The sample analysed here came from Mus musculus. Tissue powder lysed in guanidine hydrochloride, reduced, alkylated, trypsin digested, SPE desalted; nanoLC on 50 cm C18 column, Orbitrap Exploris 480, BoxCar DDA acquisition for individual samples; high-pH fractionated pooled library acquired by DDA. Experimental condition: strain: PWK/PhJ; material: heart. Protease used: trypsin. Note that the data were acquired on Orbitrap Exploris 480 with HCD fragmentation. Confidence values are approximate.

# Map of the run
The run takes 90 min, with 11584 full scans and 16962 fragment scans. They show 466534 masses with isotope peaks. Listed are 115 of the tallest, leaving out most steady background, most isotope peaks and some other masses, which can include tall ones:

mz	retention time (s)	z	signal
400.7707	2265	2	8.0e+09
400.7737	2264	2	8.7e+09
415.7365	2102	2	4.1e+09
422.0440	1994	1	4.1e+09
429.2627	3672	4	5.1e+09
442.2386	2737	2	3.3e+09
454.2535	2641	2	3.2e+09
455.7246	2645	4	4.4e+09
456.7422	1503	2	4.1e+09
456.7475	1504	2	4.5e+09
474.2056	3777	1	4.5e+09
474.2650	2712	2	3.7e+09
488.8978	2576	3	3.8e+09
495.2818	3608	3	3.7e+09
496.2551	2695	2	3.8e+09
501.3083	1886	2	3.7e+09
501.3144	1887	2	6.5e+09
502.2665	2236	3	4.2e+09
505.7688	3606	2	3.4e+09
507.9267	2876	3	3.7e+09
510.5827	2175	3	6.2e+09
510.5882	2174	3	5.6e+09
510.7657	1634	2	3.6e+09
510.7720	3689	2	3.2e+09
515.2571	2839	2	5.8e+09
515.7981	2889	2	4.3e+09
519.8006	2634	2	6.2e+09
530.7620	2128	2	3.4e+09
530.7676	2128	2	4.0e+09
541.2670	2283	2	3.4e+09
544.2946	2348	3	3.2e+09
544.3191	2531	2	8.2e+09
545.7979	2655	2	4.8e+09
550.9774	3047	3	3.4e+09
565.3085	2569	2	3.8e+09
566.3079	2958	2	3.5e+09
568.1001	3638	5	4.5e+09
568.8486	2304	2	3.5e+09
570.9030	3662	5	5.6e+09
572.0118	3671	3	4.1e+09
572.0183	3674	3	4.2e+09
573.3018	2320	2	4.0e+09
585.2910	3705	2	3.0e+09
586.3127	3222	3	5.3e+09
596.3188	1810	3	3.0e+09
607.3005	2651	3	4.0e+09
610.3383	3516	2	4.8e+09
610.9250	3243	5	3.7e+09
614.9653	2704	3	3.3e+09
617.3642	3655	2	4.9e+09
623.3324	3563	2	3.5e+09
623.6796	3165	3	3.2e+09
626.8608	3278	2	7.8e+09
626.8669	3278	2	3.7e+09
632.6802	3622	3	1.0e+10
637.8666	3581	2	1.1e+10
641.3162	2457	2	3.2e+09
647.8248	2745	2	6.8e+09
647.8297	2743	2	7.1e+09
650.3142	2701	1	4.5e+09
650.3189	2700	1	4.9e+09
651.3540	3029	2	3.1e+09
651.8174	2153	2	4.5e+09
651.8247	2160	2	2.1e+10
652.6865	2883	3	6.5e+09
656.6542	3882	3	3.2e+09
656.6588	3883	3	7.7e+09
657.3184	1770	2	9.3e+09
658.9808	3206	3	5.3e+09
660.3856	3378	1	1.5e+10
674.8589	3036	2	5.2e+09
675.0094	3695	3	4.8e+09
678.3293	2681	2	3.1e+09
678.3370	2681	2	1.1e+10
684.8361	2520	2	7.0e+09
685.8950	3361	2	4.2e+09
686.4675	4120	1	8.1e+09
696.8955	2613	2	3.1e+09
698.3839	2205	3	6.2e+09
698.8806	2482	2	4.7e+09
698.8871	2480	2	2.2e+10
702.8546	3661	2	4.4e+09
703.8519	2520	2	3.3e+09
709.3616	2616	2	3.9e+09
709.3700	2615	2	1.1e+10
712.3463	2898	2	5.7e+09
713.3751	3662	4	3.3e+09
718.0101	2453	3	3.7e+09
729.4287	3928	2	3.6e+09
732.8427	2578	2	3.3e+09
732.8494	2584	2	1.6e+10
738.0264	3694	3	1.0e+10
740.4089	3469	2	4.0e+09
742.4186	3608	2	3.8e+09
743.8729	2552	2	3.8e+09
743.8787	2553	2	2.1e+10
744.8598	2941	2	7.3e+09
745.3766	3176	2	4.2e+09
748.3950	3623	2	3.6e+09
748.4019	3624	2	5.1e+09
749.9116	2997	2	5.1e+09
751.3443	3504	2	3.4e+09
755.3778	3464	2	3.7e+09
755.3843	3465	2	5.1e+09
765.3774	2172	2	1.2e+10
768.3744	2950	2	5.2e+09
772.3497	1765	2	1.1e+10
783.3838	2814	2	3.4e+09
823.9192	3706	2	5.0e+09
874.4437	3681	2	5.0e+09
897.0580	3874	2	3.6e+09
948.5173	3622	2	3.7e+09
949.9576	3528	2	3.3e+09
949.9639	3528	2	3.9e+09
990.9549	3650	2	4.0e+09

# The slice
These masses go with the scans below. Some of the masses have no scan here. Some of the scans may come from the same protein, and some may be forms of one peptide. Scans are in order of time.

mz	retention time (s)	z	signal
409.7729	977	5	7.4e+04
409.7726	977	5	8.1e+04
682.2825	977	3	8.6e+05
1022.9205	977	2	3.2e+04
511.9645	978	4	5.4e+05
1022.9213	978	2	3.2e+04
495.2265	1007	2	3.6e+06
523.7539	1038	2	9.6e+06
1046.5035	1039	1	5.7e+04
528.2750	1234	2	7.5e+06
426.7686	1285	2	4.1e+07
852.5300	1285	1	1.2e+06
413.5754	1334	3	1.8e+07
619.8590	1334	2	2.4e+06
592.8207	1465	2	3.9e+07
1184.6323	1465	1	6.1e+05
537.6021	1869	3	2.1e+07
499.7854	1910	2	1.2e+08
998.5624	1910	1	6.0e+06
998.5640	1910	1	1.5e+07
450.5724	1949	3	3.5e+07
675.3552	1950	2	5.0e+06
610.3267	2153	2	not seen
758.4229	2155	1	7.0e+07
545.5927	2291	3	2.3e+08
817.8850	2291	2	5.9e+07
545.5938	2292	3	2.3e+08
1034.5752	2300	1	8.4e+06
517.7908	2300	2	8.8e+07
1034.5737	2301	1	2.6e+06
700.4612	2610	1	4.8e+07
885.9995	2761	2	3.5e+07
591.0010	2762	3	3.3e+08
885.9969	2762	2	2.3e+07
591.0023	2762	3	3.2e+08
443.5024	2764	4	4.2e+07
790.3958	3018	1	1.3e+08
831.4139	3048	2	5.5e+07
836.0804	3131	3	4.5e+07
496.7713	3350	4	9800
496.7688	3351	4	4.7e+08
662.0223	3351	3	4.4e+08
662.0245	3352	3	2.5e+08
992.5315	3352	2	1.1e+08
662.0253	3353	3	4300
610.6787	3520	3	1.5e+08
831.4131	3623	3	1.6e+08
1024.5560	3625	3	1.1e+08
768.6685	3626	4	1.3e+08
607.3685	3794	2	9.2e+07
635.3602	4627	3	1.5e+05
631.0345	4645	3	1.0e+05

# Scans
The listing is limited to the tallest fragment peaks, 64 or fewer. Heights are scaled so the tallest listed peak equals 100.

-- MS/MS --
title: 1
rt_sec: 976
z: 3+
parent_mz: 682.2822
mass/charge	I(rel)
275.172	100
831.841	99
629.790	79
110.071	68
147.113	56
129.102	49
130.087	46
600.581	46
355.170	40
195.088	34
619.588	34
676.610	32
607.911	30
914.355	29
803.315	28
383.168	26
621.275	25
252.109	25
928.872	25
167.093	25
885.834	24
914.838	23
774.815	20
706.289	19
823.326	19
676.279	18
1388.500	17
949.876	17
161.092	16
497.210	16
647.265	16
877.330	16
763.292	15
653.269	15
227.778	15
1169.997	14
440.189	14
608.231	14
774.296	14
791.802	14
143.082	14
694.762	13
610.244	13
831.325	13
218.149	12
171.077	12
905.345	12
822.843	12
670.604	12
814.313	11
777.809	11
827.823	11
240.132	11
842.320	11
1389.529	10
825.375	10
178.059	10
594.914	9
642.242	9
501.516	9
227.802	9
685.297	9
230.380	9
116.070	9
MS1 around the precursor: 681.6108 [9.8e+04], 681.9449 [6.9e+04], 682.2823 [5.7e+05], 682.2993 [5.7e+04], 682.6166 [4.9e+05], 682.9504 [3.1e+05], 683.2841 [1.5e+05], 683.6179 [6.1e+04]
Fragment assignments: {"110.07": "immonium H", "129.10": "y1-H2O+", "130.09": "y1-NH3+", "147.11": "y1+", "161.09": "a2+", "167.09": "internal GH-CO", "171.08": "b2-H2O+", "195.09": "internal GH", "218.15": "y2+", "252.11": "internal GHG", "275.17": "y3+", "355.17": "a4+", "383.17": "b4+", "440.19": "b5+", "497.21": "b6+", "600.58": "y16+++", "619.59": "y17+++", "653.27": "y18+++", "676.28": "p-H2O+++", "676.61": "p-NH3+++", "706.29": "y12++", "774.82": "y13++", "777.81": "b14++", "803.32": "y14++", "822.84": "y15-H2O++", "823.33": "y15-NH3++", "831.84": "y15++", "877.33": "b9-H2O+", "885.83": "b16++", "905.35": "b17-H2O++", "914.36": "b17++", "928.87": "y17++", "949.88": "b18++"}
Potential peptides:
1. STGHGGHC[Carbamidomethyl]TNC[Carbamidomethyl]RDNTDGAK (0.99)
Source protein: Laminin subunit gamma-1 (Lamc1, P02468)

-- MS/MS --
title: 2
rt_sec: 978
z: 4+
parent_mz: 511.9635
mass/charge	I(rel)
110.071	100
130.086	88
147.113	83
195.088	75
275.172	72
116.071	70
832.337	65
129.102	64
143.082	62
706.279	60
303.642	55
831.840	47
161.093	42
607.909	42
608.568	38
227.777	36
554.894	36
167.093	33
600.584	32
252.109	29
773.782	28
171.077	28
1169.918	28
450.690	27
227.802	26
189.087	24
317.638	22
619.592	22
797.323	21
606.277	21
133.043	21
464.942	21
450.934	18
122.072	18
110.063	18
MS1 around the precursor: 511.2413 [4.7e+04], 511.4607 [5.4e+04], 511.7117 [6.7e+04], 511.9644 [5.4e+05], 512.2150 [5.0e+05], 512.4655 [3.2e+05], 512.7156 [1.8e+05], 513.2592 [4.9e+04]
The same neutral mass as scan 1, in a different charge state and at about the same time. Recurring here: that scan's y1+, y3+, y12++, y15++, y16+++ and y17+++.
Fragment assignments: {"110.07": "immonium H", "129.10": "y1-H2O+", "130.09": "y1-NH3+", "133.04": "immonium C(cam)", "147.11": "y1+", "161.09": "a2+", "167.09": "internal GH-CO", "171.08": "b2-H2O+", "189.09": "b2+", "195.09": "internal GH", "252.11": "internal GHG", "275.17": "y3+", "317.64": "b7++", "450.69": "y16++++", "464.94": "y17++++", "554.89": "y15+++", "600.58": "y16+++", "619.59": "y17+++", "706.28": "y12++", "831.84": "y15++", "832.34": "y15++ iso1"}
Potential peptides:
1. STGHGGHC[Carbamidomethyl]TNC[Carbamidomethyl]RDNTDGAK (0.90)
Source protein: Laminin subunit gamma-1 (Lamc1, P02468)

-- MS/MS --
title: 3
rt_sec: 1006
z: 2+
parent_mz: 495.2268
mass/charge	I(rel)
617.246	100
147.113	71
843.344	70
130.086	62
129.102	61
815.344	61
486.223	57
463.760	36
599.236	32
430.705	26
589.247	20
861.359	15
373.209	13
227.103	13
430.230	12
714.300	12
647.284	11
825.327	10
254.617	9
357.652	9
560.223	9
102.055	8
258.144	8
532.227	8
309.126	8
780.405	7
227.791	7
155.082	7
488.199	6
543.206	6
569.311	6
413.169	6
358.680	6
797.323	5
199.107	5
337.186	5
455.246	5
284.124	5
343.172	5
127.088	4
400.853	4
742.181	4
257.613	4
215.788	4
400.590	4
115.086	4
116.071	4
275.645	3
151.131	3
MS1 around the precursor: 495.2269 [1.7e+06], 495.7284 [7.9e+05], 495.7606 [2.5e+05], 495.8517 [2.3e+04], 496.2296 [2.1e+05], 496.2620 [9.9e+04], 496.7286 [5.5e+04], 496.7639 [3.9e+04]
Fragment assignments: {"102.06": "a1+", "127.09": "internal GP-CO", "129.10": "y1-H2O+", "130.09": "y1-NH3+", "147.11": "y1+", "155.08": "internal GP", "199.11": "internal PE-CO", "227.10": "internal PE", "258.14": "y2-H2O+", "284.12": "internal GPE", "309.13": "b6++", "343.17": "b3+", "357.65": "b7++", "373.21": "y3+", "413.17": "b8-H2O++", "430.23": "y4+", "430.71": "y8++", "486.22": "p-H2O++", "532.23": "a5+", "543.21": "b5-NH3+", "560.22": "b5+", "589.25": "a6+", "599.24": "b6-H2O+", "617.25": "b6+", "647.28": "y6+", "714.30": "b7+", "815.34": "a8+", "825.33": "b8-H2O+", "843.34": "b8+"}
Potential peptides:
1. EGRGC[Carbamidomethyl]GPEK (0.99)
Source protein: Succinate dehydrogenase [ubiquinone] flavoprotein subunit, mitochondrial (Sdha, Q8K2B3)

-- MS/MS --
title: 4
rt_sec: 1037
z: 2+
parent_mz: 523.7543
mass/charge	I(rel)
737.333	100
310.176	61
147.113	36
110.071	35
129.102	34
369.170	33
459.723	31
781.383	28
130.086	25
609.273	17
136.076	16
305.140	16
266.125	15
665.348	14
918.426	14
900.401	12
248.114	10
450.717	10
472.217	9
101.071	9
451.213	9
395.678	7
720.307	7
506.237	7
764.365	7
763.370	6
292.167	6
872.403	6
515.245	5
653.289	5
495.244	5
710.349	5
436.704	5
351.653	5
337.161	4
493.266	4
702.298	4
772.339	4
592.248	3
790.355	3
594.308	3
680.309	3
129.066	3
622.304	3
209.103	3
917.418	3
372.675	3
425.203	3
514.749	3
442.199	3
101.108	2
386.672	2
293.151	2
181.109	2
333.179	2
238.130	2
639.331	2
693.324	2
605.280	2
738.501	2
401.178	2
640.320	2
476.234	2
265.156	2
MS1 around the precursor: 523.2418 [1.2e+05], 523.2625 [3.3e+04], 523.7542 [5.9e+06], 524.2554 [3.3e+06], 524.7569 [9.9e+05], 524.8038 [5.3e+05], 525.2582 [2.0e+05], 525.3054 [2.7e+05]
Fragment assignments: {"101.07": "a2+", "101.11": "immonium K", "110.07": "immonium H", "129.07": "b2+", "129.10": "y1-H2O+", "130.09": "y1-NH3+", "136.08": "immonium Y", "147.11": "y1+", "181.11": "internal AH-CO", "209.10": "internal AH", "238.13": "a3+", "248.11": "b3-H2O+", "266.13": "b3+", "292.17": "y2-H2O+", "293.15": "y2-NH3+", "310.18": "y2+", "337.16": "b4+", "369.17": "b7++", "401.18": "internal RED", "425.20": "y3+", "450.72": "y7-H2O++", "451.21": "y7-NH3++", "459.72": "y7++", "472.22": "internal ARED", "476.23": "b5-NH3+", "493.27": "b5+", "495.24": "y8++", "514.75": "p-H2O++", "515.25": "p-NH3++", "594.31": "a6+", "605.28": "b6-NH3+", "622.30": "b6+", "693.32": "y5-NH3+", "710.35": "y5+", "720.31": "b7-NH3+", "737.33": "b7+", "763.37": "y6-H2O+", "764.37": "y6-NH3+", "781.38": "y6+", "872.40": "a8+", "900.40": "b8+"}
Potential peptides:
1. GAHAREDYK (0.99)
Source protein: Succinate dehydrogenase [ubiquinone] flavoprotein subunit, mitochondrial (Sdha, Q8K2B3)

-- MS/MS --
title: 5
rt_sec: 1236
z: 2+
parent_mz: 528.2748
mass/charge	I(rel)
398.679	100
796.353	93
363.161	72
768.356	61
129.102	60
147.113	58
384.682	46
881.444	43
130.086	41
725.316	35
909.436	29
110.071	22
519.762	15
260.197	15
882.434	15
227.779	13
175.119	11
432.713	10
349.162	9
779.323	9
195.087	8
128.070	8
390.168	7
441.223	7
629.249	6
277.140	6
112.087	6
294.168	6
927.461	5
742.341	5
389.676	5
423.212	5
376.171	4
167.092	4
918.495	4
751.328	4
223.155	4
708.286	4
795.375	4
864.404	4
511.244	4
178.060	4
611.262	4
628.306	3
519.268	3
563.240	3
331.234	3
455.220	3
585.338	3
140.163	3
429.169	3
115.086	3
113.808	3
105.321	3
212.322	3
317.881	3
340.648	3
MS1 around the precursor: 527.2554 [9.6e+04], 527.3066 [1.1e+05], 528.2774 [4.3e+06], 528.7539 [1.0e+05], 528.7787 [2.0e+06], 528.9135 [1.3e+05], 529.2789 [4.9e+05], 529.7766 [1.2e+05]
Fragment assignments: {"110.07": "immonium H", "112.09": "immonium R-NH3", "129.10": "y1-H2O+", "130.09": "y1-NH3+", "147.11": "y1+", "260.20": "y2+", "277.14": "b2-NH3+", "294.17": "b2+", "331.23": "y3+", "363.16": "b6++", "389.68": "b7-H2O++", "390.17": "b7-NH3++", "398.68": "b7++", "423.21": "b3+", "455.22": "b8++", "519.27": "p-H2O++", "519.76": "p-NH3++", "708.29": "b6-NH3+", "725.32": "b6+", "768.36": "a7+", "779.32": "b7-NH3+", "796.35": "b7+", "881.44": "a8+", "909.44": "b8+"}
Potential peptides:
1. HREMGNAIK (0.99)
Source protein: Caveolae-associated protein 4 (Cavin4, A2AMM0)

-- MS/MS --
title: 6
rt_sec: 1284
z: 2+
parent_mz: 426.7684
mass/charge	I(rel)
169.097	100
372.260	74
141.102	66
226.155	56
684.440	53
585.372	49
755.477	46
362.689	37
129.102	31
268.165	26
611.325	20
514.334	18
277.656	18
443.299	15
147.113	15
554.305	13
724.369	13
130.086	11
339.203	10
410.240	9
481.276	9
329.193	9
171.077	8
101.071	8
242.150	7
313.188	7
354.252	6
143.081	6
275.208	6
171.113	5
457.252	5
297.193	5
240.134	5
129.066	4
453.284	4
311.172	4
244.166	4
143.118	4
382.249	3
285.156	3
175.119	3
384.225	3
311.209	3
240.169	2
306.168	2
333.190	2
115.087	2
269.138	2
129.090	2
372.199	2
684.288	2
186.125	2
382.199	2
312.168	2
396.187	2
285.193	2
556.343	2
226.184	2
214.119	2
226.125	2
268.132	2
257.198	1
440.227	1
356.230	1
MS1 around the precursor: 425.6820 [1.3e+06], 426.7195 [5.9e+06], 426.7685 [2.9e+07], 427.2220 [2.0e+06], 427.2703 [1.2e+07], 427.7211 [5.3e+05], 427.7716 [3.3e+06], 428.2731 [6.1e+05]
Fragment assignments: {"115.09": "internal AA-CO", "129.10": "y1-H2O+", "130.09": "y1-NH3+", "141.10": "a2+", "143.08": "internal AA", "143.12": "internal AV-CO", "147.11": "y1+", "169.10": "b2+", "171.11": "internal AV", "214.12": "internal AAA", "226.16": "internal PK", "240.13": "internal AAP", "240.17": "a3+", "242.15": "internal AVA", "257.20": "y2-H2O+", "268.17": "b3+", "275.21": "y2+", "297.19": "internal APK", "311.17": "internal AAAP", "311.21": "a4+", "313.19": "internal AVAA", "339.20": "b4+", "354.25": "y3-H2O+", "372.26": "y3+", "410.24": "b5+", "443.30": "y4+", "453.28": "a6+", "481.28": "b6+", "514.33": "y5+", "585.37": "y6+", "684.44": "y7+", "755.48": "y8+"}
Potential peptides:
1. PAVAAAPKK (0.99)
Source protein: Alpha-crystallin B chain (Cryab, P23927)

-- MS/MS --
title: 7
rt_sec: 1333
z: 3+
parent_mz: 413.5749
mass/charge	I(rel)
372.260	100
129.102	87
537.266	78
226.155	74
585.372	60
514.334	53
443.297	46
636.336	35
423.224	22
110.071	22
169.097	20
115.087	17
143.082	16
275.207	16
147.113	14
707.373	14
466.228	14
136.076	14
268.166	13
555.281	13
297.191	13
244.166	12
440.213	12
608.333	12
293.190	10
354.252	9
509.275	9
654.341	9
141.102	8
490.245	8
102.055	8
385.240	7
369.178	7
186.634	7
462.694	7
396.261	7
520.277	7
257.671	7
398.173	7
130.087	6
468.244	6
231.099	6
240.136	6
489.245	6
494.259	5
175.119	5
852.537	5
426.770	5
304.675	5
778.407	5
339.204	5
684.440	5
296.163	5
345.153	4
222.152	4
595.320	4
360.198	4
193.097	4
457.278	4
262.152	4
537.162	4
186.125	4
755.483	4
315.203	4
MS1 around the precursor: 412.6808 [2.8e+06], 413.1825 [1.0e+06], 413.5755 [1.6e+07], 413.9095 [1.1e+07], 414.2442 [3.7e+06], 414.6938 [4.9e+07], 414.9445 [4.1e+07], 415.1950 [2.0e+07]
Compared with scan 6, this peptide measures about 386.18 Da heavier. Shared peaks include scan 6's y1+, y2+, y3+, y4+, y5+, y6+, y7+ and y8+. Shifted by that mass: scan 6's b2+ to 555.28 (b5+ here), b3+ to 654.34 (b6+ here).
Fragment assignments: {"102.06": "a1+", "115.09": "internal AA-CO", "129.10": "y1-H2O+", "130.09": "y1-NH3+", "141.10": "internal PA-CO", "143.08": "internal AA", "147.11": "y1+", "169.10": "internal PA", "186.63": "y3++", "222.15": "y4++", "226.16": "internal KP", "231.10": "a2+", "240.14": "internal AAP", "257.67": "y5++", "268.17": "internal PAV", "275.21": "y2+", "293.19": "y6++", "297.19": "internal KPA", "339.20": "internal PAVA", "354.25": "y3-H2O+", "369.18": "b3-H2O+", "372.26": "y3+", "396.26": "internal KPAV", "426.77": "y9++", "443.30": "y4+", "466.23": "b4-H2O+", "514.33": "y5+", "537.27": "b5-H2O+", "555.28": "b5+", "585.37": "y6+", "636.34": "b6-H2O+", "654.34": "b6+", "684.44": "y7+", "707.37": "b7-H2O+", "755.48": "y8+", "778.41": "b8-H2O+", "852.54": "y9+"}
Potential peptides:
1. EEKPAVAAAPKK (0.99)
Source protein: Alpha-crystallin B chain (Cryab, P23927)

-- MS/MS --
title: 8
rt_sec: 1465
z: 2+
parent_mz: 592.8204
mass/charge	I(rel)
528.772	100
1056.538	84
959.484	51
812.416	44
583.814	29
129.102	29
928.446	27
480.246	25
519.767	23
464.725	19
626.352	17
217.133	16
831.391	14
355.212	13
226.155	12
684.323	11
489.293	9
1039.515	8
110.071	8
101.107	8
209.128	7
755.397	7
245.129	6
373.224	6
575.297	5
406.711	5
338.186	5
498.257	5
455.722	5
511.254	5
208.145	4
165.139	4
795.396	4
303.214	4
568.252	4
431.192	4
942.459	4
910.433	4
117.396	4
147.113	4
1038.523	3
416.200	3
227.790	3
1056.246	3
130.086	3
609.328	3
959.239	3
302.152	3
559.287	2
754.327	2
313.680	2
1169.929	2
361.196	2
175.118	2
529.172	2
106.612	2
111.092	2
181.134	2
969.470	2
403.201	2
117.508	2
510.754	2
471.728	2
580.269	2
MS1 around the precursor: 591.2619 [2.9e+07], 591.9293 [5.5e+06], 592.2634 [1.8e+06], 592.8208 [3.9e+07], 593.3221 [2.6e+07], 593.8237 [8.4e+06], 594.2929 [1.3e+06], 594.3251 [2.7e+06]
Fragment assignments: {"101.11": "a1+", "110.07": "immonium H", "129.10": "y1-H2O+", "130.09": "y1-NH3+", "147.11": "y1+", "208.15": "b2-H2O+", "209.13": "b2-NH3+", "217.13": "internal PF-CO", "226.16": "b2+", "245.13": "internal PF", "302.15": "internal PFG", "303.21": "y2+", "313.68": "y4++", "355.21": "b3-H2O+", "373.22": "b3+", "406.71": "y6++", "431.19": "internal PFGE", "471.73": "y7-NH3++", "480.25": "y7++", "489.29": "y3+", "511.25": "b8-NH3++", "519.77": "b8++", "528.77": "y8++", "559.29": "b5+", "568.25": "internal PFGEH", "583.81": "p-H2O++", "609.33": "y4-NH3+", "626.35": "y4+", "754.33": "internal PFGEHW", "755.40": "y5+", "795.40": "y6-NH3+", "812.42": "y6+", "942.46": "y7-NH3+", "959.48": "y7+", "1038.52": "b8+", "1039.52": "y8-NH3+", "1056.54": "y8+"}
Potential peptides:
1. KPFGEHWRK (0.99)
Source protein: Succinate dehydrogenase [ubiquinone] flavoprotein subunit, mitochondrial (Sdha, Q8K2B3)

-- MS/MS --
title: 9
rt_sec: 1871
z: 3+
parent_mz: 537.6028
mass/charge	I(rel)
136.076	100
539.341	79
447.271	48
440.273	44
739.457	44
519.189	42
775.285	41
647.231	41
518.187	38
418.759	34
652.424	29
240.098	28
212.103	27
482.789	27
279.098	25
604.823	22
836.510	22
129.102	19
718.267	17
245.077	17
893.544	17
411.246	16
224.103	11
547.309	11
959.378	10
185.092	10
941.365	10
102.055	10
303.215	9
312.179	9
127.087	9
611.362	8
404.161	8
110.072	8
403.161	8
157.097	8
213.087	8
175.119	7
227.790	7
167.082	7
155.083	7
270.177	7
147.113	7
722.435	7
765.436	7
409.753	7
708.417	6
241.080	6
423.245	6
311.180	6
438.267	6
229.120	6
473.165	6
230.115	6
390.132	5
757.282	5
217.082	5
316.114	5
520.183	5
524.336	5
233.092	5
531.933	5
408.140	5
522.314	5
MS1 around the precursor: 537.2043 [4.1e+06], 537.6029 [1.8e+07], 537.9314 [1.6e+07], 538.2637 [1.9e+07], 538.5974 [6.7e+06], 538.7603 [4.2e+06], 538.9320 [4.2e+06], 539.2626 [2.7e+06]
Fragment assignments: {"102.06": "immonium E", "110.07": "immonium H", "127.09": "internal GP-CO", "129.10": "y1-H2O+", "136.08": "immonium Y", "147.11": "y1+", "155.08": "internal GP", "157.10": "internal PS-CO", "167.08": "internal PS-H2O", "185.09": "internal PS", "212.10": "a2+", "217.08": "internal DE-CO", "240.10": "b2+", "245.08": "internal DE", "270.18": "y4++", "279.10": "internal YD", "303.22": "y2+", "316.11": "internal DEA", "390.13": "internal E[Dehydrated]YD", "403.16": "b3+", "408.14": "internal YDE", "409.75": "y7-H2O++", "418.76": "y7++", "423.25": "y3-NH3+", "438.27": "y8-H2O++", "440.27": "y3+", "447.27": "y8++", "482.79": "y9++", "518.19": "b4+", "522.31": "y4-NH3+", "539.34": "y4+", "547.31": "y10++", "604.82": "y11++", "647.23": "b5+", "652.42": "y5+", "718.27": "b6+", "722.44": "y6-NH3+", "739.46": "y6+", "757.28": "b7-H2O+", "775.29": "b7+", "836.51": "y7+", "941.37": "b9-H2O+", "959.38": "b9+"}
Potential peptides:
1. QE[Dehydrated]YDEAGPSIVHRK (0.75)
Source protein: Actin, aortic smooth muscle (Acta2, P62737) (or a close relative), if the peptide is right

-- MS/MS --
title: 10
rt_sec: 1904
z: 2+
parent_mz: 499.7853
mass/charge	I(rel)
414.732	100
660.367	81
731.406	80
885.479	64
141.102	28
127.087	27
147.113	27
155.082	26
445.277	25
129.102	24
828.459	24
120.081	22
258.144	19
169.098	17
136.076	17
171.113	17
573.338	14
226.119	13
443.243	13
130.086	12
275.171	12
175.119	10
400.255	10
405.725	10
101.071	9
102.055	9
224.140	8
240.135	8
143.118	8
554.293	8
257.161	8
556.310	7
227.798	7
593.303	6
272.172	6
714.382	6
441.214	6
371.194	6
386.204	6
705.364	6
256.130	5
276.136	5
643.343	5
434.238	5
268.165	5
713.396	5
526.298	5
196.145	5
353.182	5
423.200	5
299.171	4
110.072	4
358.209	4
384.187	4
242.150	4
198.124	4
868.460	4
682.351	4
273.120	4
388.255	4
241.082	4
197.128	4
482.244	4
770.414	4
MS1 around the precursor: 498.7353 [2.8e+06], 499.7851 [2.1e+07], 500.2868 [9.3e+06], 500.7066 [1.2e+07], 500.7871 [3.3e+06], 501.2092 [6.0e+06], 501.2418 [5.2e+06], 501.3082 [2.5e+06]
Fragment assignments: {"101.07": "immonium Q", "127.09": "internal GP-CO", "129.10": "y1-H2O+", "130.09": "y1-NH3+", "141.10": "internal PA-CO", "143.12": "a2+", "147.11": "y1+", "155.08": "internal GP", "169.10": "internal PA", "171.11": "b2+", "226.12": "internal GPA", "242.15": "internal LQ", "256.13": "internal PAS", "257.16": "y2-H2O+", "258.14": "y2-NH3+", "268.17": "b3+", "273.12": "internal SQG", "275.17": "y2+", "299.17": "internal QGL", "384.19": "internal PASQ", "386.20": "internal SQGL", "388.26": "y3+", "405.73": "y8-H2O++", "414.73": "y8++", "434.24": "y9-H2O++", "443.24": "y9++", "445.28": "y4+", "526.30": "a6+", "554.29": "b6+", "556.31": "y5-NH3+", "573.34": "y5+", "593.30": "b7-H2O+", "643.34": "y6-NH3+", "660.37": "y6+", "713.40": "y7-H2O+", "714.38": "y7-NH3+", "731.41": "y7+", "828.46": "y8+", "868.46": "y9-NH3+", "885.48": "y9+"}
Potential peptides:
1. IGPASQGLQK (0.99)
Source protein: Carbonic anhydrase 2 (Ca2, P00920)

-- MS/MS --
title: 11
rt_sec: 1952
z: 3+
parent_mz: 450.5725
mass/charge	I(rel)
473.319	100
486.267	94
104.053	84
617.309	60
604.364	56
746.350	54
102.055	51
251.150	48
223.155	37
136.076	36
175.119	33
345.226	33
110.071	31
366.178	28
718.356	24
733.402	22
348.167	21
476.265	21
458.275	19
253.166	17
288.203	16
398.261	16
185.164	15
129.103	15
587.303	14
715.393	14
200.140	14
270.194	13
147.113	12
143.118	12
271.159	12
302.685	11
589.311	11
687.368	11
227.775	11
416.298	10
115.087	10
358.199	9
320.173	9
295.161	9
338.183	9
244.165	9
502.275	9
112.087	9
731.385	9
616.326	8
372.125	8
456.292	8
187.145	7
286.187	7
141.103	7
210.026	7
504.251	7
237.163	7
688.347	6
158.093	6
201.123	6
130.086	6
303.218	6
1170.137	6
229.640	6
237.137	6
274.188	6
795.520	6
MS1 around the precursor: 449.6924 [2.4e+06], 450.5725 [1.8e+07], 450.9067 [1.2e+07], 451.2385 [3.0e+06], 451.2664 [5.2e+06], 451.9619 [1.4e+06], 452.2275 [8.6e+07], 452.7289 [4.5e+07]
Fragment assignments: {"102.06": "immonium E", "104.05": "immonium M", "112.09": "immonium R-NH3", "129.10": "y1-H2O+", "130.09": "y1-NH3+", "147.11": "y1+", "200.14": "y3-NH3++", "237.16": "y4++", "253.17": "b2-NH3+", "270.19": "b2+", "286.19": "y2-NH3+", "302.69": "y5++", "303.22": "y2+", "358.20": "y6-H2O++", "416.30": "y3+", "456.29": "y4-NH3+", "458.28": "a4+", "473.32": "y4+", "486.27": "b4+", "589.31": "a5+", "604.36": "y5+", "617.31": "b5+", "715.39": "y6-H2O+", "718.36": "a6+", "733.40": "y6+", "746.35": "b6+"}
Potential peptides:
1. LRSEMEMGLRK (0.99)
Source protein: Hexokinase-1 (Hk1, P17710)

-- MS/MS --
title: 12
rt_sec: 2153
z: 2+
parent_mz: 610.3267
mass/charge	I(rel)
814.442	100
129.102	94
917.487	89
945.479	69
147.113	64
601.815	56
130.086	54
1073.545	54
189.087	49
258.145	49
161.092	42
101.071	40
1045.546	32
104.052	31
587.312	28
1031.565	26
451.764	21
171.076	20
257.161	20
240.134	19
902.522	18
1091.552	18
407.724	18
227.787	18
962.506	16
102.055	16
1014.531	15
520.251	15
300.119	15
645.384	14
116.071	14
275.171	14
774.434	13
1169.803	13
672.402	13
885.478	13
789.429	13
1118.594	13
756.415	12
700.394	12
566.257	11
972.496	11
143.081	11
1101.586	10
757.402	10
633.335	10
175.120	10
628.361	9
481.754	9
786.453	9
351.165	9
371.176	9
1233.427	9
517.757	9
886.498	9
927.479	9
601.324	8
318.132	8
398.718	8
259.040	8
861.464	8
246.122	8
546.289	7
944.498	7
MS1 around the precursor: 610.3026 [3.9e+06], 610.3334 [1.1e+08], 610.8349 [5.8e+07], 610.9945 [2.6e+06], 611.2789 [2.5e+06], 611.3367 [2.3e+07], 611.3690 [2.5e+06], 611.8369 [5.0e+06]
Fragment assignments: {"101.07": "immonium Q", "102.06": "immonium E", "104.05": "immonium M", "129.10": "y1-H2O+", "130.09": "y1-NH3+", "147.11": "y1+", "161.09": "a2+", "171.08": "b2-H2O+", "189.09": "b2+", "257.16": "y2-H2O+", "258.15": "y2-NH3+", "275.17": "y2+", "300.12": "b3-H2O+", "318.13": "b3+", "398.72": "b7-H2O++", "407.72": "b7++", "451.76": "y7++", "520.25": "y4+", "587.31": "b5+", "601.32": "p-H2O++", "601.82": "p-NH3++", "633.34": "y5+", "672.40": "a6+", "700.39": "b6+", "789.43": "y6+", "814.44": "b7+", "902.52": "y7+", "917.49": "a8+", "927.48": "b8-H2O+", "945.48": "b8+", "1014.53": "y8-NH3+", "1031.57": "y8+", "1045.55": "a9+", "1073.55": "b9+", "1101.59": "y9-NH3+", "1118.59": "y9+"}
Potential peptides:
1. TSELRLNMQK (0.99)
Source protein: Succinate dehydrogenase [ubiquinone] flavoprotein subunit, mitochondrial (Sdha, Q8K2B3)

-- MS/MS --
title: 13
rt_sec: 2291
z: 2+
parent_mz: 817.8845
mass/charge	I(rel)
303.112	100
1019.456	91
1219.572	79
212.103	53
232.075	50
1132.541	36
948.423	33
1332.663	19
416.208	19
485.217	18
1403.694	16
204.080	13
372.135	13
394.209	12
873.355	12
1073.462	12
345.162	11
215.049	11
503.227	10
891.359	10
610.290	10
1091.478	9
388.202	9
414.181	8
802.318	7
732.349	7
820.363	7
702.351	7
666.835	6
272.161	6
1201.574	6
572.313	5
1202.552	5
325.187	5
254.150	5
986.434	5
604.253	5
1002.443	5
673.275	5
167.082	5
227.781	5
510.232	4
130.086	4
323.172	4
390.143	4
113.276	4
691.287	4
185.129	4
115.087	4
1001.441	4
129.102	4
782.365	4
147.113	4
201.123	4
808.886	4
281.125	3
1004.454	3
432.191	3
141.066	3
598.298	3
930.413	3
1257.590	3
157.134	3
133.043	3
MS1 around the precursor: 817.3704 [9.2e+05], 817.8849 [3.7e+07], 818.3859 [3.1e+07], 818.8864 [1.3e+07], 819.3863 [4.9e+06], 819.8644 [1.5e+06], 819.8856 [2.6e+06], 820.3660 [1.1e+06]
Fragment assignments: {"129.10": "y1-H2O+", "130.09": "y1-NH3+", "133.04": "immonium C(cam)", "147.11": "y1+", "157.13": "internal AL-CO", "185.13": "internal AL", "201.12": "internal LS", "204.08": "a2+", "232.08": "b2+", "254.15": "internal ALS-H2O", "272.16": "internal ALS", "303.11": "b3+", "416.21": "y4+", "432.19": "internal C[Carbamidomethyl]ALS", "485.22": "b5-H2O+", "503.23": "b5+", "510.23": "y9++", "572.31": "y5+", "598.30": "b6-H2O+", "610.29": "b11++", "666.84": "y12++", "702.35": "y13++", "732.35": "y6+", "782.37": "y14++", "808.89": "p-H2O++", "930.41": "y8-H2O+", "948.42": "y8+", "1001.44": "y9-H2O+", "1002.44": "y9-NH3+", "1019.46": "y9+", "1132.54": "y10+", "1201.57": "y11-H2O+", "1219.57": "b11+", "1332.66": "y12+", "1403.69": "y13+"}
Potential peptides:
1. AC[Carbamidomethyl]ALSIAESC[Carbamidomethyl]RPGDK (0.99)
Source protein: Succinate dehydrogenase [ubiquinone] flavoprotein subunit, mitochondrial (Sdha, Q8K2B3)

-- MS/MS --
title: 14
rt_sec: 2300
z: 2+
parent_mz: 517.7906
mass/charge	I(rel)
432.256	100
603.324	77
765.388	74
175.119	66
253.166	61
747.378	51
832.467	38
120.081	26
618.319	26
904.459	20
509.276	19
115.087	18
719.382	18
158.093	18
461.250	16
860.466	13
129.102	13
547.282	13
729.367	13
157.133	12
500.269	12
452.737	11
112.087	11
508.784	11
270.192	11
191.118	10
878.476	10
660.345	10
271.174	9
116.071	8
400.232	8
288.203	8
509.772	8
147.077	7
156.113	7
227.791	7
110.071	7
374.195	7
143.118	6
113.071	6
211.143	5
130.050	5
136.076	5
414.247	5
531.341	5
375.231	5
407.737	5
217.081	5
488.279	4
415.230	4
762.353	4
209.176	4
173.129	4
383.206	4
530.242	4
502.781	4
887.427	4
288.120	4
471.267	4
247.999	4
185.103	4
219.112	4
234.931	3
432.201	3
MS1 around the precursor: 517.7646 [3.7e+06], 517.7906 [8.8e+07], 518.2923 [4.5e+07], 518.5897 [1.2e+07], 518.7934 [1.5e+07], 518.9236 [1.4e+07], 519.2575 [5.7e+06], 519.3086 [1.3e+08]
Fragment assignments: {"112.09": "immonium R-NH3", "120.08": "immonium F", "158.09": "y1-NH3+", "175.12": "y1+", "191.12": "internal FA-CO", "219.11": "internal FA", "253.17": "b2-NH3+", "270.19": "b2+", "271.17": "y2-NH3+", "288.20": "y2+", "374.20": "b7++", "375.23": "y3+", "400.23": "b3-NH3+", "414.25": "y4-H2O+", "415.23": "y4-NH3+", "432.26": "y4+", "452.74": "y8-NH3++", "461.25": "y8++", "471.27": "b4-NH3+", "508.78": "p-H2O++", "509.28": "p-NH3++", "547.28": "y5+", "603.32": "b5+", "618.32": "y6+", "660.35": "b6+", "719.38": "a7+", "729.37": "b7-H2O+", "747.38": "b7+", "765.39": "y7+", "832.47": "a8+", "860.47": "b8+", "904.46": "y8-NH3+"}
Potential peptides:
1. LRFADGSIR (0.99)
Source protein: Succinate dehydrogenase [ubiquinone] flavoprotein subunit, mitochondrial (Sdha, Q8K2B3)

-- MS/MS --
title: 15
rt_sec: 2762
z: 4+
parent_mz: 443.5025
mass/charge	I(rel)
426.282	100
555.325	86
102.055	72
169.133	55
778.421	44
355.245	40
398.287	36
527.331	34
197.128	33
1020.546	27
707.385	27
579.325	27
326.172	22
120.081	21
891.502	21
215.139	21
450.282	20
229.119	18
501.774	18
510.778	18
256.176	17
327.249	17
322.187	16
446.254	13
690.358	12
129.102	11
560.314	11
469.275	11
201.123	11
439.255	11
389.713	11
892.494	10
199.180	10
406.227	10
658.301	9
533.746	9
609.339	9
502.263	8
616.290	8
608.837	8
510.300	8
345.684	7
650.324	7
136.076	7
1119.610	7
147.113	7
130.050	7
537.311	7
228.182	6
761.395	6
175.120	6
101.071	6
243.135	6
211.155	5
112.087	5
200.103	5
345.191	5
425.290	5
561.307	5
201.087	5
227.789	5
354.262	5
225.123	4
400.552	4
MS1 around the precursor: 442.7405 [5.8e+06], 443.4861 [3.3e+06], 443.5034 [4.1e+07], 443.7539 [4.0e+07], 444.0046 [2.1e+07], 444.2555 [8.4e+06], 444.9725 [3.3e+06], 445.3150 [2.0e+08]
Fragment assignments: {"101.07": "immonium Q", "102.06": "immonium E", "112.09": "immonium R-NH3", "120.08": "b2-NH3++", "129.10": "y1-H2O+", "147.11": "y1+", "169.13": "internal PV-CO", "197.13": "internal PV", "200.10": "internal AQ", "201.09": "internal AE", "201.12": "internal VE-CO", "215.14": "internal EL-CO", "225.12": "internal EL-H2O", "228.18": "a2+", "229.12": "internal VE", "243.14": "internal EL", "256.18": "b2+", "326.17": "internal EPV", "327.25": "a3+", "345.19": "y5-H2O++", "345.68": "y5-NH3++", "355.25": "b3+", "389.71": "y6++", "398.29": "a4+", "406.23": "y10+++", "426.28": "b4+", "439.26": "internal PVEL", "446.25": "y7++", "450.28": "y3+", "501.77": "y8-H2O++", "502.26": "y8-NH3++", "510.78": "y8++", "527.33": "a5+", "537.31": "b5-H2O+", "555.33": "b5+", "560.31": "y9++", "579.33": "y4+", "608.84": "y10++", "609.34": "y10++ iso1", "690.36": "y5-NH3+", "707.39": "y5+", "761.40": "y6-NH3+", "778.42": "y6+", "891.50": "y7+", "1020.55": "y8+", "1119.61": "y9+"}
Potential peptides:
1. RVVAEPVELAQEFRK (0.99)
Source protein: NADH dehydrogenase [ubiquinone] iron-sulfur protein 3, mitochondrial (Ndufs3, Q9DCT2)

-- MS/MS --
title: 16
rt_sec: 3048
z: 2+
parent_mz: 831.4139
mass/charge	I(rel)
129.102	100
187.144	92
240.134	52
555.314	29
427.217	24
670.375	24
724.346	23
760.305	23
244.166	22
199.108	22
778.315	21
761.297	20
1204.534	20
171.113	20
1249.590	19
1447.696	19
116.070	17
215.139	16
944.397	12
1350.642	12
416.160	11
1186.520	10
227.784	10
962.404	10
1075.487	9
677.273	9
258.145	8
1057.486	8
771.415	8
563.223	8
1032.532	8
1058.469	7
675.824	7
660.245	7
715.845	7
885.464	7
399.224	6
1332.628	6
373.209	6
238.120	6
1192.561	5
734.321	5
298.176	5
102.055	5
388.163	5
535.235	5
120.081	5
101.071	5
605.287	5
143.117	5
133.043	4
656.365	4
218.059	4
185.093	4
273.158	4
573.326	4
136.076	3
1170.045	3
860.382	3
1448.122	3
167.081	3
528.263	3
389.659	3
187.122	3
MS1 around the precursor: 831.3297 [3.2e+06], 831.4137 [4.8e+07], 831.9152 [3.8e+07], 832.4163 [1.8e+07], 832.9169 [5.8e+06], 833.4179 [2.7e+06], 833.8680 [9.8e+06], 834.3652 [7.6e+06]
Fragment assignments: {"102.06": "immonium E", "116.07": "y1+", "120.08": "immonium F", "133.04": "immonium C(cam)", "187.14": "a2+", "215.14": "b2+", "244.17": "y2+", "298.18": "internal PSI", "373.21": "y3+", "399.22": "internal TPSI", "416.16": "internal PTGC[Carbamidomethyl]", "427.22": "internal PSIE", "555.31": "y5-H2O+", "573.33": "y5+", "670.38": "y6+", "675.82": "y12++", "677.27": "internal PTGC[Carbamidomethyl]FN", "715.85": "y13-NH3++", "724.35": "y13++", "771.42": "y7+", "885.46": "y8+", "1032.53": "y9+", "1192.56": "y10+", "1249.59": "y11+", "1332.63": "y12-H2O+", "1350.64": "y12+", "1447.70": "y13+"}
Potential peptides:
1. TLPTGC[Carbamidomethyl]FNTPSIEKP (0.99)
Source protein: Laminin subunit gamma-1 (Lamc1, P02468)

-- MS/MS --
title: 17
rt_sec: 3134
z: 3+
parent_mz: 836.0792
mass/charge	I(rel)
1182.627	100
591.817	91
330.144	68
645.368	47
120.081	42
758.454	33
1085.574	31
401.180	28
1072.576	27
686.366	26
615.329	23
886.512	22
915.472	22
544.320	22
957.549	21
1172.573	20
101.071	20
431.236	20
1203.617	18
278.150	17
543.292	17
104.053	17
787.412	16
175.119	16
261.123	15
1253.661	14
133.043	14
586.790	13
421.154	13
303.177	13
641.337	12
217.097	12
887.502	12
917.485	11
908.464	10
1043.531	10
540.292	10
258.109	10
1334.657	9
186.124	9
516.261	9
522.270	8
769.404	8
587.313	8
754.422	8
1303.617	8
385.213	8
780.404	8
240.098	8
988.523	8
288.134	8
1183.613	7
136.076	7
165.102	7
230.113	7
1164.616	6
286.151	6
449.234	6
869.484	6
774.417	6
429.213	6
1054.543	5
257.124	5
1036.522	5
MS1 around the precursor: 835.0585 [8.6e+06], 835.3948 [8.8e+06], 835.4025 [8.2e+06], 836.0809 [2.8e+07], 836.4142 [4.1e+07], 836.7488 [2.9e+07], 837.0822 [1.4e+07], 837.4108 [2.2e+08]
Fragment assignments: {"101.07": "immonium Q", "104.05": "immonium M", "175.12": "y1+", "230.11": "internal TQ", "240.10": "internal QE-H2O", "257.12": "internal QQ", "258.11": "internal QE", "286.15": "b2+", "303.18": "y2+", "429.21": "internal ATQQ", "431.24": "y3+", "449.23": "b8-H2O++", "516.26": "b4+", "522.27": "b9++", "544.32": "y4+", "586.79": "b10++", "615.33": "b5+", "645.37": "y5+", "686.37": "b6+", "758.45": "y6+", "769.40": "b7-H2O+", "787.41": "b7+", "869.48": "y7-NH3+", "886.51": "y7+", "915.47": "b8+", "957.55": "y8+", "1043.53": "b9+", "1072.58": "y9+", "1172.57": "b10+", "1203.62": "y10+", "1303.62": "b11+", "1334.66": "y11+"}
Potential peptides:
1. ERVMVATQQEMMDAQLTLQQR (0.99)
Source protein: NADH dehydrogenase [ubiquinone] 1 beta subcomplex subunit 7 (Ndufb7, Q9CR61)

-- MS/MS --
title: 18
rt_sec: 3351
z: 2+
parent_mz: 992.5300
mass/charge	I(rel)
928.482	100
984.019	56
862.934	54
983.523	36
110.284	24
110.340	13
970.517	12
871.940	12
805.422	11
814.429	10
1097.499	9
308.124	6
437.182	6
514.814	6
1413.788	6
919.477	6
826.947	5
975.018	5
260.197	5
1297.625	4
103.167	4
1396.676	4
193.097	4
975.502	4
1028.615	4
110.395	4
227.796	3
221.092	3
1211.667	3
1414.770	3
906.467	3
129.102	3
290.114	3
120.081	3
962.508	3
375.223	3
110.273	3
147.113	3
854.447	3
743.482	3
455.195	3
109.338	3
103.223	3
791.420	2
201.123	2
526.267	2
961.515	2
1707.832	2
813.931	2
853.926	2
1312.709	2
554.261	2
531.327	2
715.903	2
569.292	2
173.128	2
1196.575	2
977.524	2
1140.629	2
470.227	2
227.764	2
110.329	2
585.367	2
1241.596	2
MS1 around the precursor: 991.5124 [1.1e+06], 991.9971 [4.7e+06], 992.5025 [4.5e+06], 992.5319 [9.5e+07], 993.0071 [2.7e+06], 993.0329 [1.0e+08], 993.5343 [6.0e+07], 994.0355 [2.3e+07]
Fragment assignments: {"120.08": "immonium F", "129.10": "y1-H2O+", "147.11": "y1+", "173.13": "internal VT-CO", "193.10": "a2+", "201.12": "internal VT", "221.09": "b2+", "260.20": "y2+", "290.11": "b3-H2O+", "308.12": "b3+", "375.22": "y3+", "437.18": "b4-H2O+", "455.20": "b4+", "514.81": "y8++", "526.27": "a5+", "531.33": "y4+", "554.26": "b5+", "715.90": "y12++", "743.48": "y6+", "805.42": "b14++", "853.93": "b15-H2O++", "862.93": "b15++", "919.48": "b16++", "983.52": "p-H2O++", "984.02": "p-NH3++", "1028.62": "y8+", "1140.63": "y9-NH3+", "1211.67": "y10-NH3+", "1312.71": "y11-NH3+", "1707.83": "b15-NH3+"}
Potential peptides:
1. GYSFVTTAEREIVRDIK (0.99)
Source protein: Actin, aortic smooth muscle (Acta2, P62737) (or a close relative)

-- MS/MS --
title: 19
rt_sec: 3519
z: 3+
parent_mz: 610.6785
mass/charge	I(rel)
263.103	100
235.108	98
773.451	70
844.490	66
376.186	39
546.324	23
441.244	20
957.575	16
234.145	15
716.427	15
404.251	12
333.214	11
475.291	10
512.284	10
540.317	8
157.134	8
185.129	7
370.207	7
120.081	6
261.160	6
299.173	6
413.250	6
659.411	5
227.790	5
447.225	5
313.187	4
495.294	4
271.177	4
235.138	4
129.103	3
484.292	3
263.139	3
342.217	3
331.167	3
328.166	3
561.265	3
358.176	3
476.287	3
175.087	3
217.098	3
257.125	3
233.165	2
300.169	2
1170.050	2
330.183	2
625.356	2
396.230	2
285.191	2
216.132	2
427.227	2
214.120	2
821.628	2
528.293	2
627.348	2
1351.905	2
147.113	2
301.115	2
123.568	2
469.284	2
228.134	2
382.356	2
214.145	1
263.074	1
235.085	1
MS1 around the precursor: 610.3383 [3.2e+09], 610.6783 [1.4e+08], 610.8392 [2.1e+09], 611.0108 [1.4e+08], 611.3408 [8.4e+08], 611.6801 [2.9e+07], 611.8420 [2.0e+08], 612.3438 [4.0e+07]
Fragment assignments: no ion series assigned
Potential peptides: none found
Seems to contain ions of: DFLAGGIAAAVSK (2+), giving y1+ 147.11, y2+ 234.15, b2+ 263.10, y3+ 333.21, b3+ 376.19, y4+ 404.25, b4+ 447.23, y5+ 475.29, y6+ 546.32, b6+ 561.27, y7+ 659.41, y8+ 716.43, y9+ 773.45, y10+ 844.49, y11+ 957.58

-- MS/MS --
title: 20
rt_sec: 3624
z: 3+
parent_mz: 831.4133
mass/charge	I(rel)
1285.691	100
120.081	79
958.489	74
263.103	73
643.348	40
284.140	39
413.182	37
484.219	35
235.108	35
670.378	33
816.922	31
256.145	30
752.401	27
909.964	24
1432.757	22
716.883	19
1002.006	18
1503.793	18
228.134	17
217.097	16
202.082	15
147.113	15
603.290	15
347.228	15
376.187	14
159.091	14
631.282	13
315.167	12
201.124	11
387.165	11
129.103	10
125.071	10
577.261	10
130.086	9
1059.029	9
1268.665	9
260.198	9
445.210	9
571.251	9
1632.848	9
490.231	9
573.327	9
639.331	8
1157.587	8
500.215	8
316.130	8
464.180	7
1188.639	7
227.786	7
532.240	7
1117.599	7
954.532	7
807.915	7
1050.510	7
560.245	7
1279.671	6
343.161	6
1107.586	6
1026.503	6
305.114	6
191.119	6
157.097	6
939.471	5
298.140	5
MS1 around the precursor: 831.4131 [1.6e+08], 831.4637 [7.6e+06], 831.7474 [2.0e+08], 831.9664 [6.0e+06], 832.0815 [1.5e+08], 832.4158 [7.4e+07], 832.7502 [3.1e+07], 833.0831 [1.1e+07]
Fragment assignments: {"120.08": "immonium F", "129.10": "y1-H2O+", "130.09": "y1-NH3+", "147.11": "y1+", "159.09": "immonium W", "201.12": "internal SL", "202.08": "internal NS", "228.13": "internal LN", "235.11": "a2+", "256.15": "internal PW-CO", "260.20": "y2+", "263.10": "b2+", "284.14": "internal PW", "315.17": "internal LNS", "316.13": "internal WE", "343.16": "internal DLN", "347.23": "y3+", "376.19": "b3+", "387.17": "internal WEA", "413.18": "internal PWE", "445.21": "internal EAFP", "484.22": "internal PWEA", "490.23": "b4+", "500.22": "internal SPWE", "573.33": "y5+", "577.26": "b5+", "643.35": "y11++", "670.38": "y6+", "716.88": "y12++", "752.40": "y13++", "807.92": "y14-H2O++", "816.92": "y14++", "909.96": "y15++", "954.53": "y8+", "958.49": "y16++", "1002.01": "y17++", "1050.51": "y18-NH3++", "1059.03": "y18++", "1117.60": "y9+", "1188.64": "y10+", "1268.67": "y11-NH3+", "1285.69": "y11+", "1432.76": "y12+", "1503.79": "y13+", "1632.85": "y14+"}
Potential peptides:
1. FDLNSPWEAFPAYRQPPESLK (0.99)
Source protein: NADH dehydrogenase [ubiquinone] iron-sulfur protein 3, mitochondrial (Ndufs3, Q9DCT2)

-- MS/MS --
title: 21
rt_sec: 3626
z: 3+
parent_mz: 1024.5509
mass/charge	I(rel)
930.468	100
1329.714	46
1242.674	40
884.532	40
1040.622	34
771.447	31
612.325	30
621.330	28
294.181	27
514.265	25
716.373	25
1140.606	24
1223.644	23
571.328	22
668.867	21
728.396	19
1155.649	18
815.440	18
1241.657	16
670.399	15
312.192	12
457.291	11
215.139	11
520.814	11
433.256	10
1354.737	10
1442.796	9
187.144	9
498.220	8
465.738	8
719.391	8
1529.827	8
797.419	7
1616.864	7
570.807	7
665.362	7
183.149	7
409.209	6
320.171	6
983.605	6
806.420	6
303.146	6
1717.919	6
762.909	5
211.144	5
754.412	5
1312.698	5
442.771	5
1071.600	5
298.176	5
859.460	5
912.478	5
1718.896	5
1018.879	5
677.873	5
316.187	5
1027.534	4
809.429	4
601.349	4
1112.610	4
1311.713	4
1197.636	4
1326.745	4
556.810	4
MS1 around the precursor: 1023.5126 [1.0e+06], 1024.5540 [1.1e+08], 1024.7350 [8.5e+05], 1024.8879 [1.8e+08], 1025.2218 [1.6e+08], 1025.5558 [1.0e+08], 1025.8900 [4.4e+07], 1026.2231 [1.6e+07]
Fragment assignments: {"183.15": "internal IP-CO", "187.14": "internal LT-CO", "211.14": "internal IP", "215.14": "internal LT", "294.18": "internal PLT-H2O", "298.18": "internal TIT-H2O", "303.15": "b2-NH3+", "312.19": "internal PLT", "316.19": "internal TIT", "320.17": "b2+", "433.26": "b3+", "442.77": "y8++", "457.29": "y4+", "465.74": "b8++", "498.22": "internal PADVD", "514.27": "b9++", "520.81": "y10++", "570.81": "b10++", "571.33": "y5+", "601.35": "b5+", "612.33": "b11-H2O++", "621.33": "b11++", "665.36": "y13++", "668.87": "b12-H2O++", "670.40": "y6+", "677.87": "b12++", "716.37": "b6+", "719.39": "b13-H2O++", "728.40": "b13++", "762.91": "b14-H2O++", "771.45": "y7+", "806.42": "b15-H2O++", "815.44": "b7+", "859.46": "y17++", "884.53": "y8+", "930.47": "b8+", "983.61": "y9+", "1018.88": "p-NH3+++", "1040.62": "y10+", "1071.60": "y21++", "1112.61": "a10+", "1140.61": "b10+", "1155.65": "y11+", "1223.64": "b11-H2O+", "1241.66": "b11+", "1242.67": "y12+", "1311.71": "y13-H2O+", "1312.70": "y13-NH3+", "1326.75": "a12+", "1329.71": "y13+", "1354.74": "b12+", "1442.80": "y14+", "1529.83": "y15+", "1616.86": "y16+", "1717.92": "y17+"}
Potential peptides:
1. YRIPADVDPLTITSSLSSDGVLTVNGPRK (0.99)
Source protein: Alpha-crystallin B chain (Cryab, P23927)

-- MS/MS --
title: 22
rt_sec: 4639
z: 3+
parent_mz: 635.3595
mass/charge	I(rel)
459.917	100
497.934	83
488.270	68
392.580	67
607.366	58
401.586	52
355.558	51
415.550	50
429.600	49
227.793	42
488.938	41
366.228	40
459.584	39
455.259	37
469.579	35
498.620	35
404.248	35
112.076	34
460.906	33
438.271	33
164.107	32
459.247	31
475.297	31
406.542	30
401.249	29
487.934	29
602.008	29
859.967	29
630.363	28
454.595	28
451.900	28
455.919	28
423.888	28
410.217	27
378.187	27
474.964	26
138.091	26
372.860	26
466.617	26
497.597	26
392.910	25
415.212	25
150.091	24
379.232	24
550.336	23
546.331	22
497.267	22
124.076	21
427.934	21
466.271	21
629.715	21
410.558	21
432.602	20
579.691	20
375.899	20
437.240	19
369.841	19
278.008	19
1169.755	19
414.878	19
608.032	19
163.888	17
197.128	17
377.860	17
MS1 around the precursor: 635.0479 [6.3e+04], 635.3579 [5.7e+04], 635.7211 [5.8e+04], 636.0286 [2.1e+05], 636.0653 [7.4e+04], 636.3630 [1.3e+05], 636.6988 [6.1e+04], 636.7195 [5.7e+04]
Fragment assignments: no ion series assigned
Potential peptides: unidentified

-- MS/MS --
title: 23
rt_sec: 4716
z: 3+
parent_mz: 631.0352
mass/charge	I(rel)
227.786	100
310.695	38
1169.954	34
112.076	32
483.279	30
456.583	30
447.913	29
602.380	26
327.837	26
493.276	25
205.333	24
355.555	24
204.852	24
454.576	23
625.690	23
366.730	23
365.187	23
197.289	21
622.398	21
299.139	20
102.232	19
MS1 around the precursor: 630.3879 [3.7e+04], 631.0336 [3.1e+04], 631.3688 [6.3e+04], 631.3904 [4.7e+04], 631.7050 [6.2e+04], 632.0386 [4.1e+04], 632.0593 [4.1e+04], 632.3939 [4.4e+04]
Fragment assignments: no ion series assigned
Potential peptides: no reliable match

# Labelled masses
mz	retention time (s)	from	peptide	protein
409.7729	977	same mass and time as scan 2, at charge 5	STGHGGHC[Carbamidomethyl]TNC[Carbamidomethyl]RDNTDGAK	Lamc1
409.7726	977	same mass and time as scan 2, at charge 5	STGHGGHC[Carbamidomethyl]TNC[Carbamidomethyl]RDNTDGAK	Lamc1
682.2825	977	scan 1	STGHGGHC[Carbamidomethyl]TNC[Carbamidomethyl]RDNTDGAK	Lamc1
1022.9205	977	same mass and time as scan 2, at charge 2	STGHGGHC[Carbamidomethyl]TNC[Carbamidomethyl]RDNTDGAK	Lamc1
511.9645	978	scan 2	STGHGGHC[Carbamidomethyl]TNC[Carbamidomethyl]RDNTDGAK	Lamc1
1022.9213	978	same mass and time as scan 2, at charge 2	STGHGGHC[Carbamidomethyl]TNC[Carbamidomethyl]RDNTDGAK	Lamc1
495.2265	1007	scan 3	EGRGC[Carbamidomethyl]GPEK	Sdha
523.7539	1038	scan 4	GAHAREDYK	Sdha
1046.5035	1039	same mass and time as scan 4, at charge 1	GAHAREDYK	Sdha
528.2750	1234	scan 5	HREMGNAIK	Cavin4
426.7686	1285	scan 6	PAVAAAPKK	Cryab
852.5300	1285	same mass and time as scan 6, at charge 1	PAVAAAPKK	Cryab
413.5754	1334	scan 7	EEKPAVAAAPKK	Cryab
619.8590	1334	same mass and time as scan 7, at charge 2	EEKPAVAAAPKK	Cryab
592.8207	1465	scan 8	KPFGEHWRK	Sdha
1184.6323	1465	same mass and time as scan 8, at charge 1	KPFGEHWRK	Sdha
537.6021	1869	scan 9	QE[Dehydrated]YDEAGPSIVHRK (uncertain)	Acta2 (or a close relative), if the peptide is right
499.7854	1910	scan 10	IGPASQGLQK	Ca2
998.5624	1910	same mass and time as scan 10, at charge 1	IGPASQGLQK	Ca2
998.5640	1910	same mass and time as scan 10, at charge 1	IGPASQGLQK	Ca2
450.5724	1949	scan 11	LRSEMEMGLRK	Hk1
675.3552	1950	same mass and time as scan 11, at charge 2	LRSEMEMGLRK	Hk1
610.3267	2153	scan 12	TSELRLNMQK	Sdha
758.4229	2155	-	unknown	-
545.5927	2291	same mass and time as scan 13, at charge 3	AC[Carbamidomethyl]ALSIAESC[Carbamidomethyl]RPGDK	Sdha
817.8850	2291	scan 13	AC[Carbamidomethyl]ALSIAESC[Carbamidomethyl]RPGDK	Sdha
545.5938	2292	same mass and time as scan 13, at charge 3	AC[Carbamidomethyl]ALSIAESC[Carbamidomethyl]RPGDK	Sdha
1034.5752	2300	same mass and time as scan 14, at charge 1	LRFADGSIR	Sdha
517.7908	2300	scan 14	LRFADGSIR	Sdha
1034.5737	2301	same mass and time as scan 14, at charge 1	LRFADGSIR	Sdha
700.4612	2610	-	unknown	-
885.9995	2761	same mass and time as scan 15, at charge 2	RVVAEPVELAQEFRK	Ndufs3
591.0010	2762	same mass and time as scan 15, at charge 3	RVVAEPVELAQEFRK	Ndufs3
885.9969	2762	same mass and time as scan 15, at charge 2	RVVAEPVELAQEFRK	Ndufs3
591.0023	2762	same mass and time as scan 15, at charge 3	RVVAEPVELAQEFRK	Ndufs3
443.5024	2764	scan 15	RVVAEPVELAQEFRK	Ndufs3
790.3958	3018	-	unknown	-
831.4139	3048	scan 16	TLPTGC[Carbamidomethyl]FNTPSIEKP	Lamc1
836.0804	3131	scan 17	ERVMVATQQEMMDAQLTLQQR	Ndufb7
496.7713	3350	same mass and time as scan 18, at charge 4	GYSFVTTAEREIVRDIK	Acta2 (or a close relative)
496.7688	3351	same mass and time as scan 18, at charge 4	GYSFVTTAEREIVRDIK	Acta2 (or a close relative)
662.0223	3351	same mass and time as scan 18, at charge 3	GYSFVTTAEREIVRDIK	Acta2 (or a close relative)
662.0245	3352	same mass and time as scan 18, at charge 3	GYSFVTTAEREIVRDIK	Acta2 (or a close relative)
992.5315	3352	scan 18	GYSFVTTAEREIVRDIK	Acta2 (or a close relative)
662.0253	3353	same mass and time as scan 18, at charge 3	GYSFVTTAEREIVRDIK	Acta2 (or a close relative)
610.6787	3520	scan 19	unknown	-
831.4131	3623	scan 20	FDLNSPWEAFPAYRQPPESLK	Ndufs3
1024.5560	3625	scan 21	YRIPADVDPLTITSSLSSDGVLTVNGPRK	Cryab
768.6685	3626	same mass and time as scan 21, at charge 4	YRIPADVDPLTITSSLSSDGVLTVNGPRK	Cryab
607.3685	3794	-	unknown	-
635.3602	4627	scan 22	unknown	-
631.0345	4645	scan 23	unknown	-

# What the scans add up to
- Scans 1, 2 and 16: 2 peptides of Laminin subunit gamma-1 (Lamc1, P02468). These scans cover residues 358-376 and 1593-1607 of its 1607 residues.
- Scans 3, 4, 8, 12, 13 and 14: 6 peptides of Succinate dehydrogenase [ubiquinone] flavoprotein subunit, mitochondrial (Sdha, Q8K2B3). These scans cover residues 353-361, 466-480, 499-517, 590-598 and 616-624 of its 664 residues.
- Scans 6, 7 and 21: 3 peptides of Alpha-crystallin B chain (Cryab, P23927). These scans cover residues 122-150 and 164-175 of its 175 residues.
- Scans 15 and 20: 2 peptides of NADH dehydrogenase [ubiquinone] iron-sulfur protein 3, mitochondrial (Ndufs3, Q9DCT2). These scans cover residues 217-252 of its 263 residues.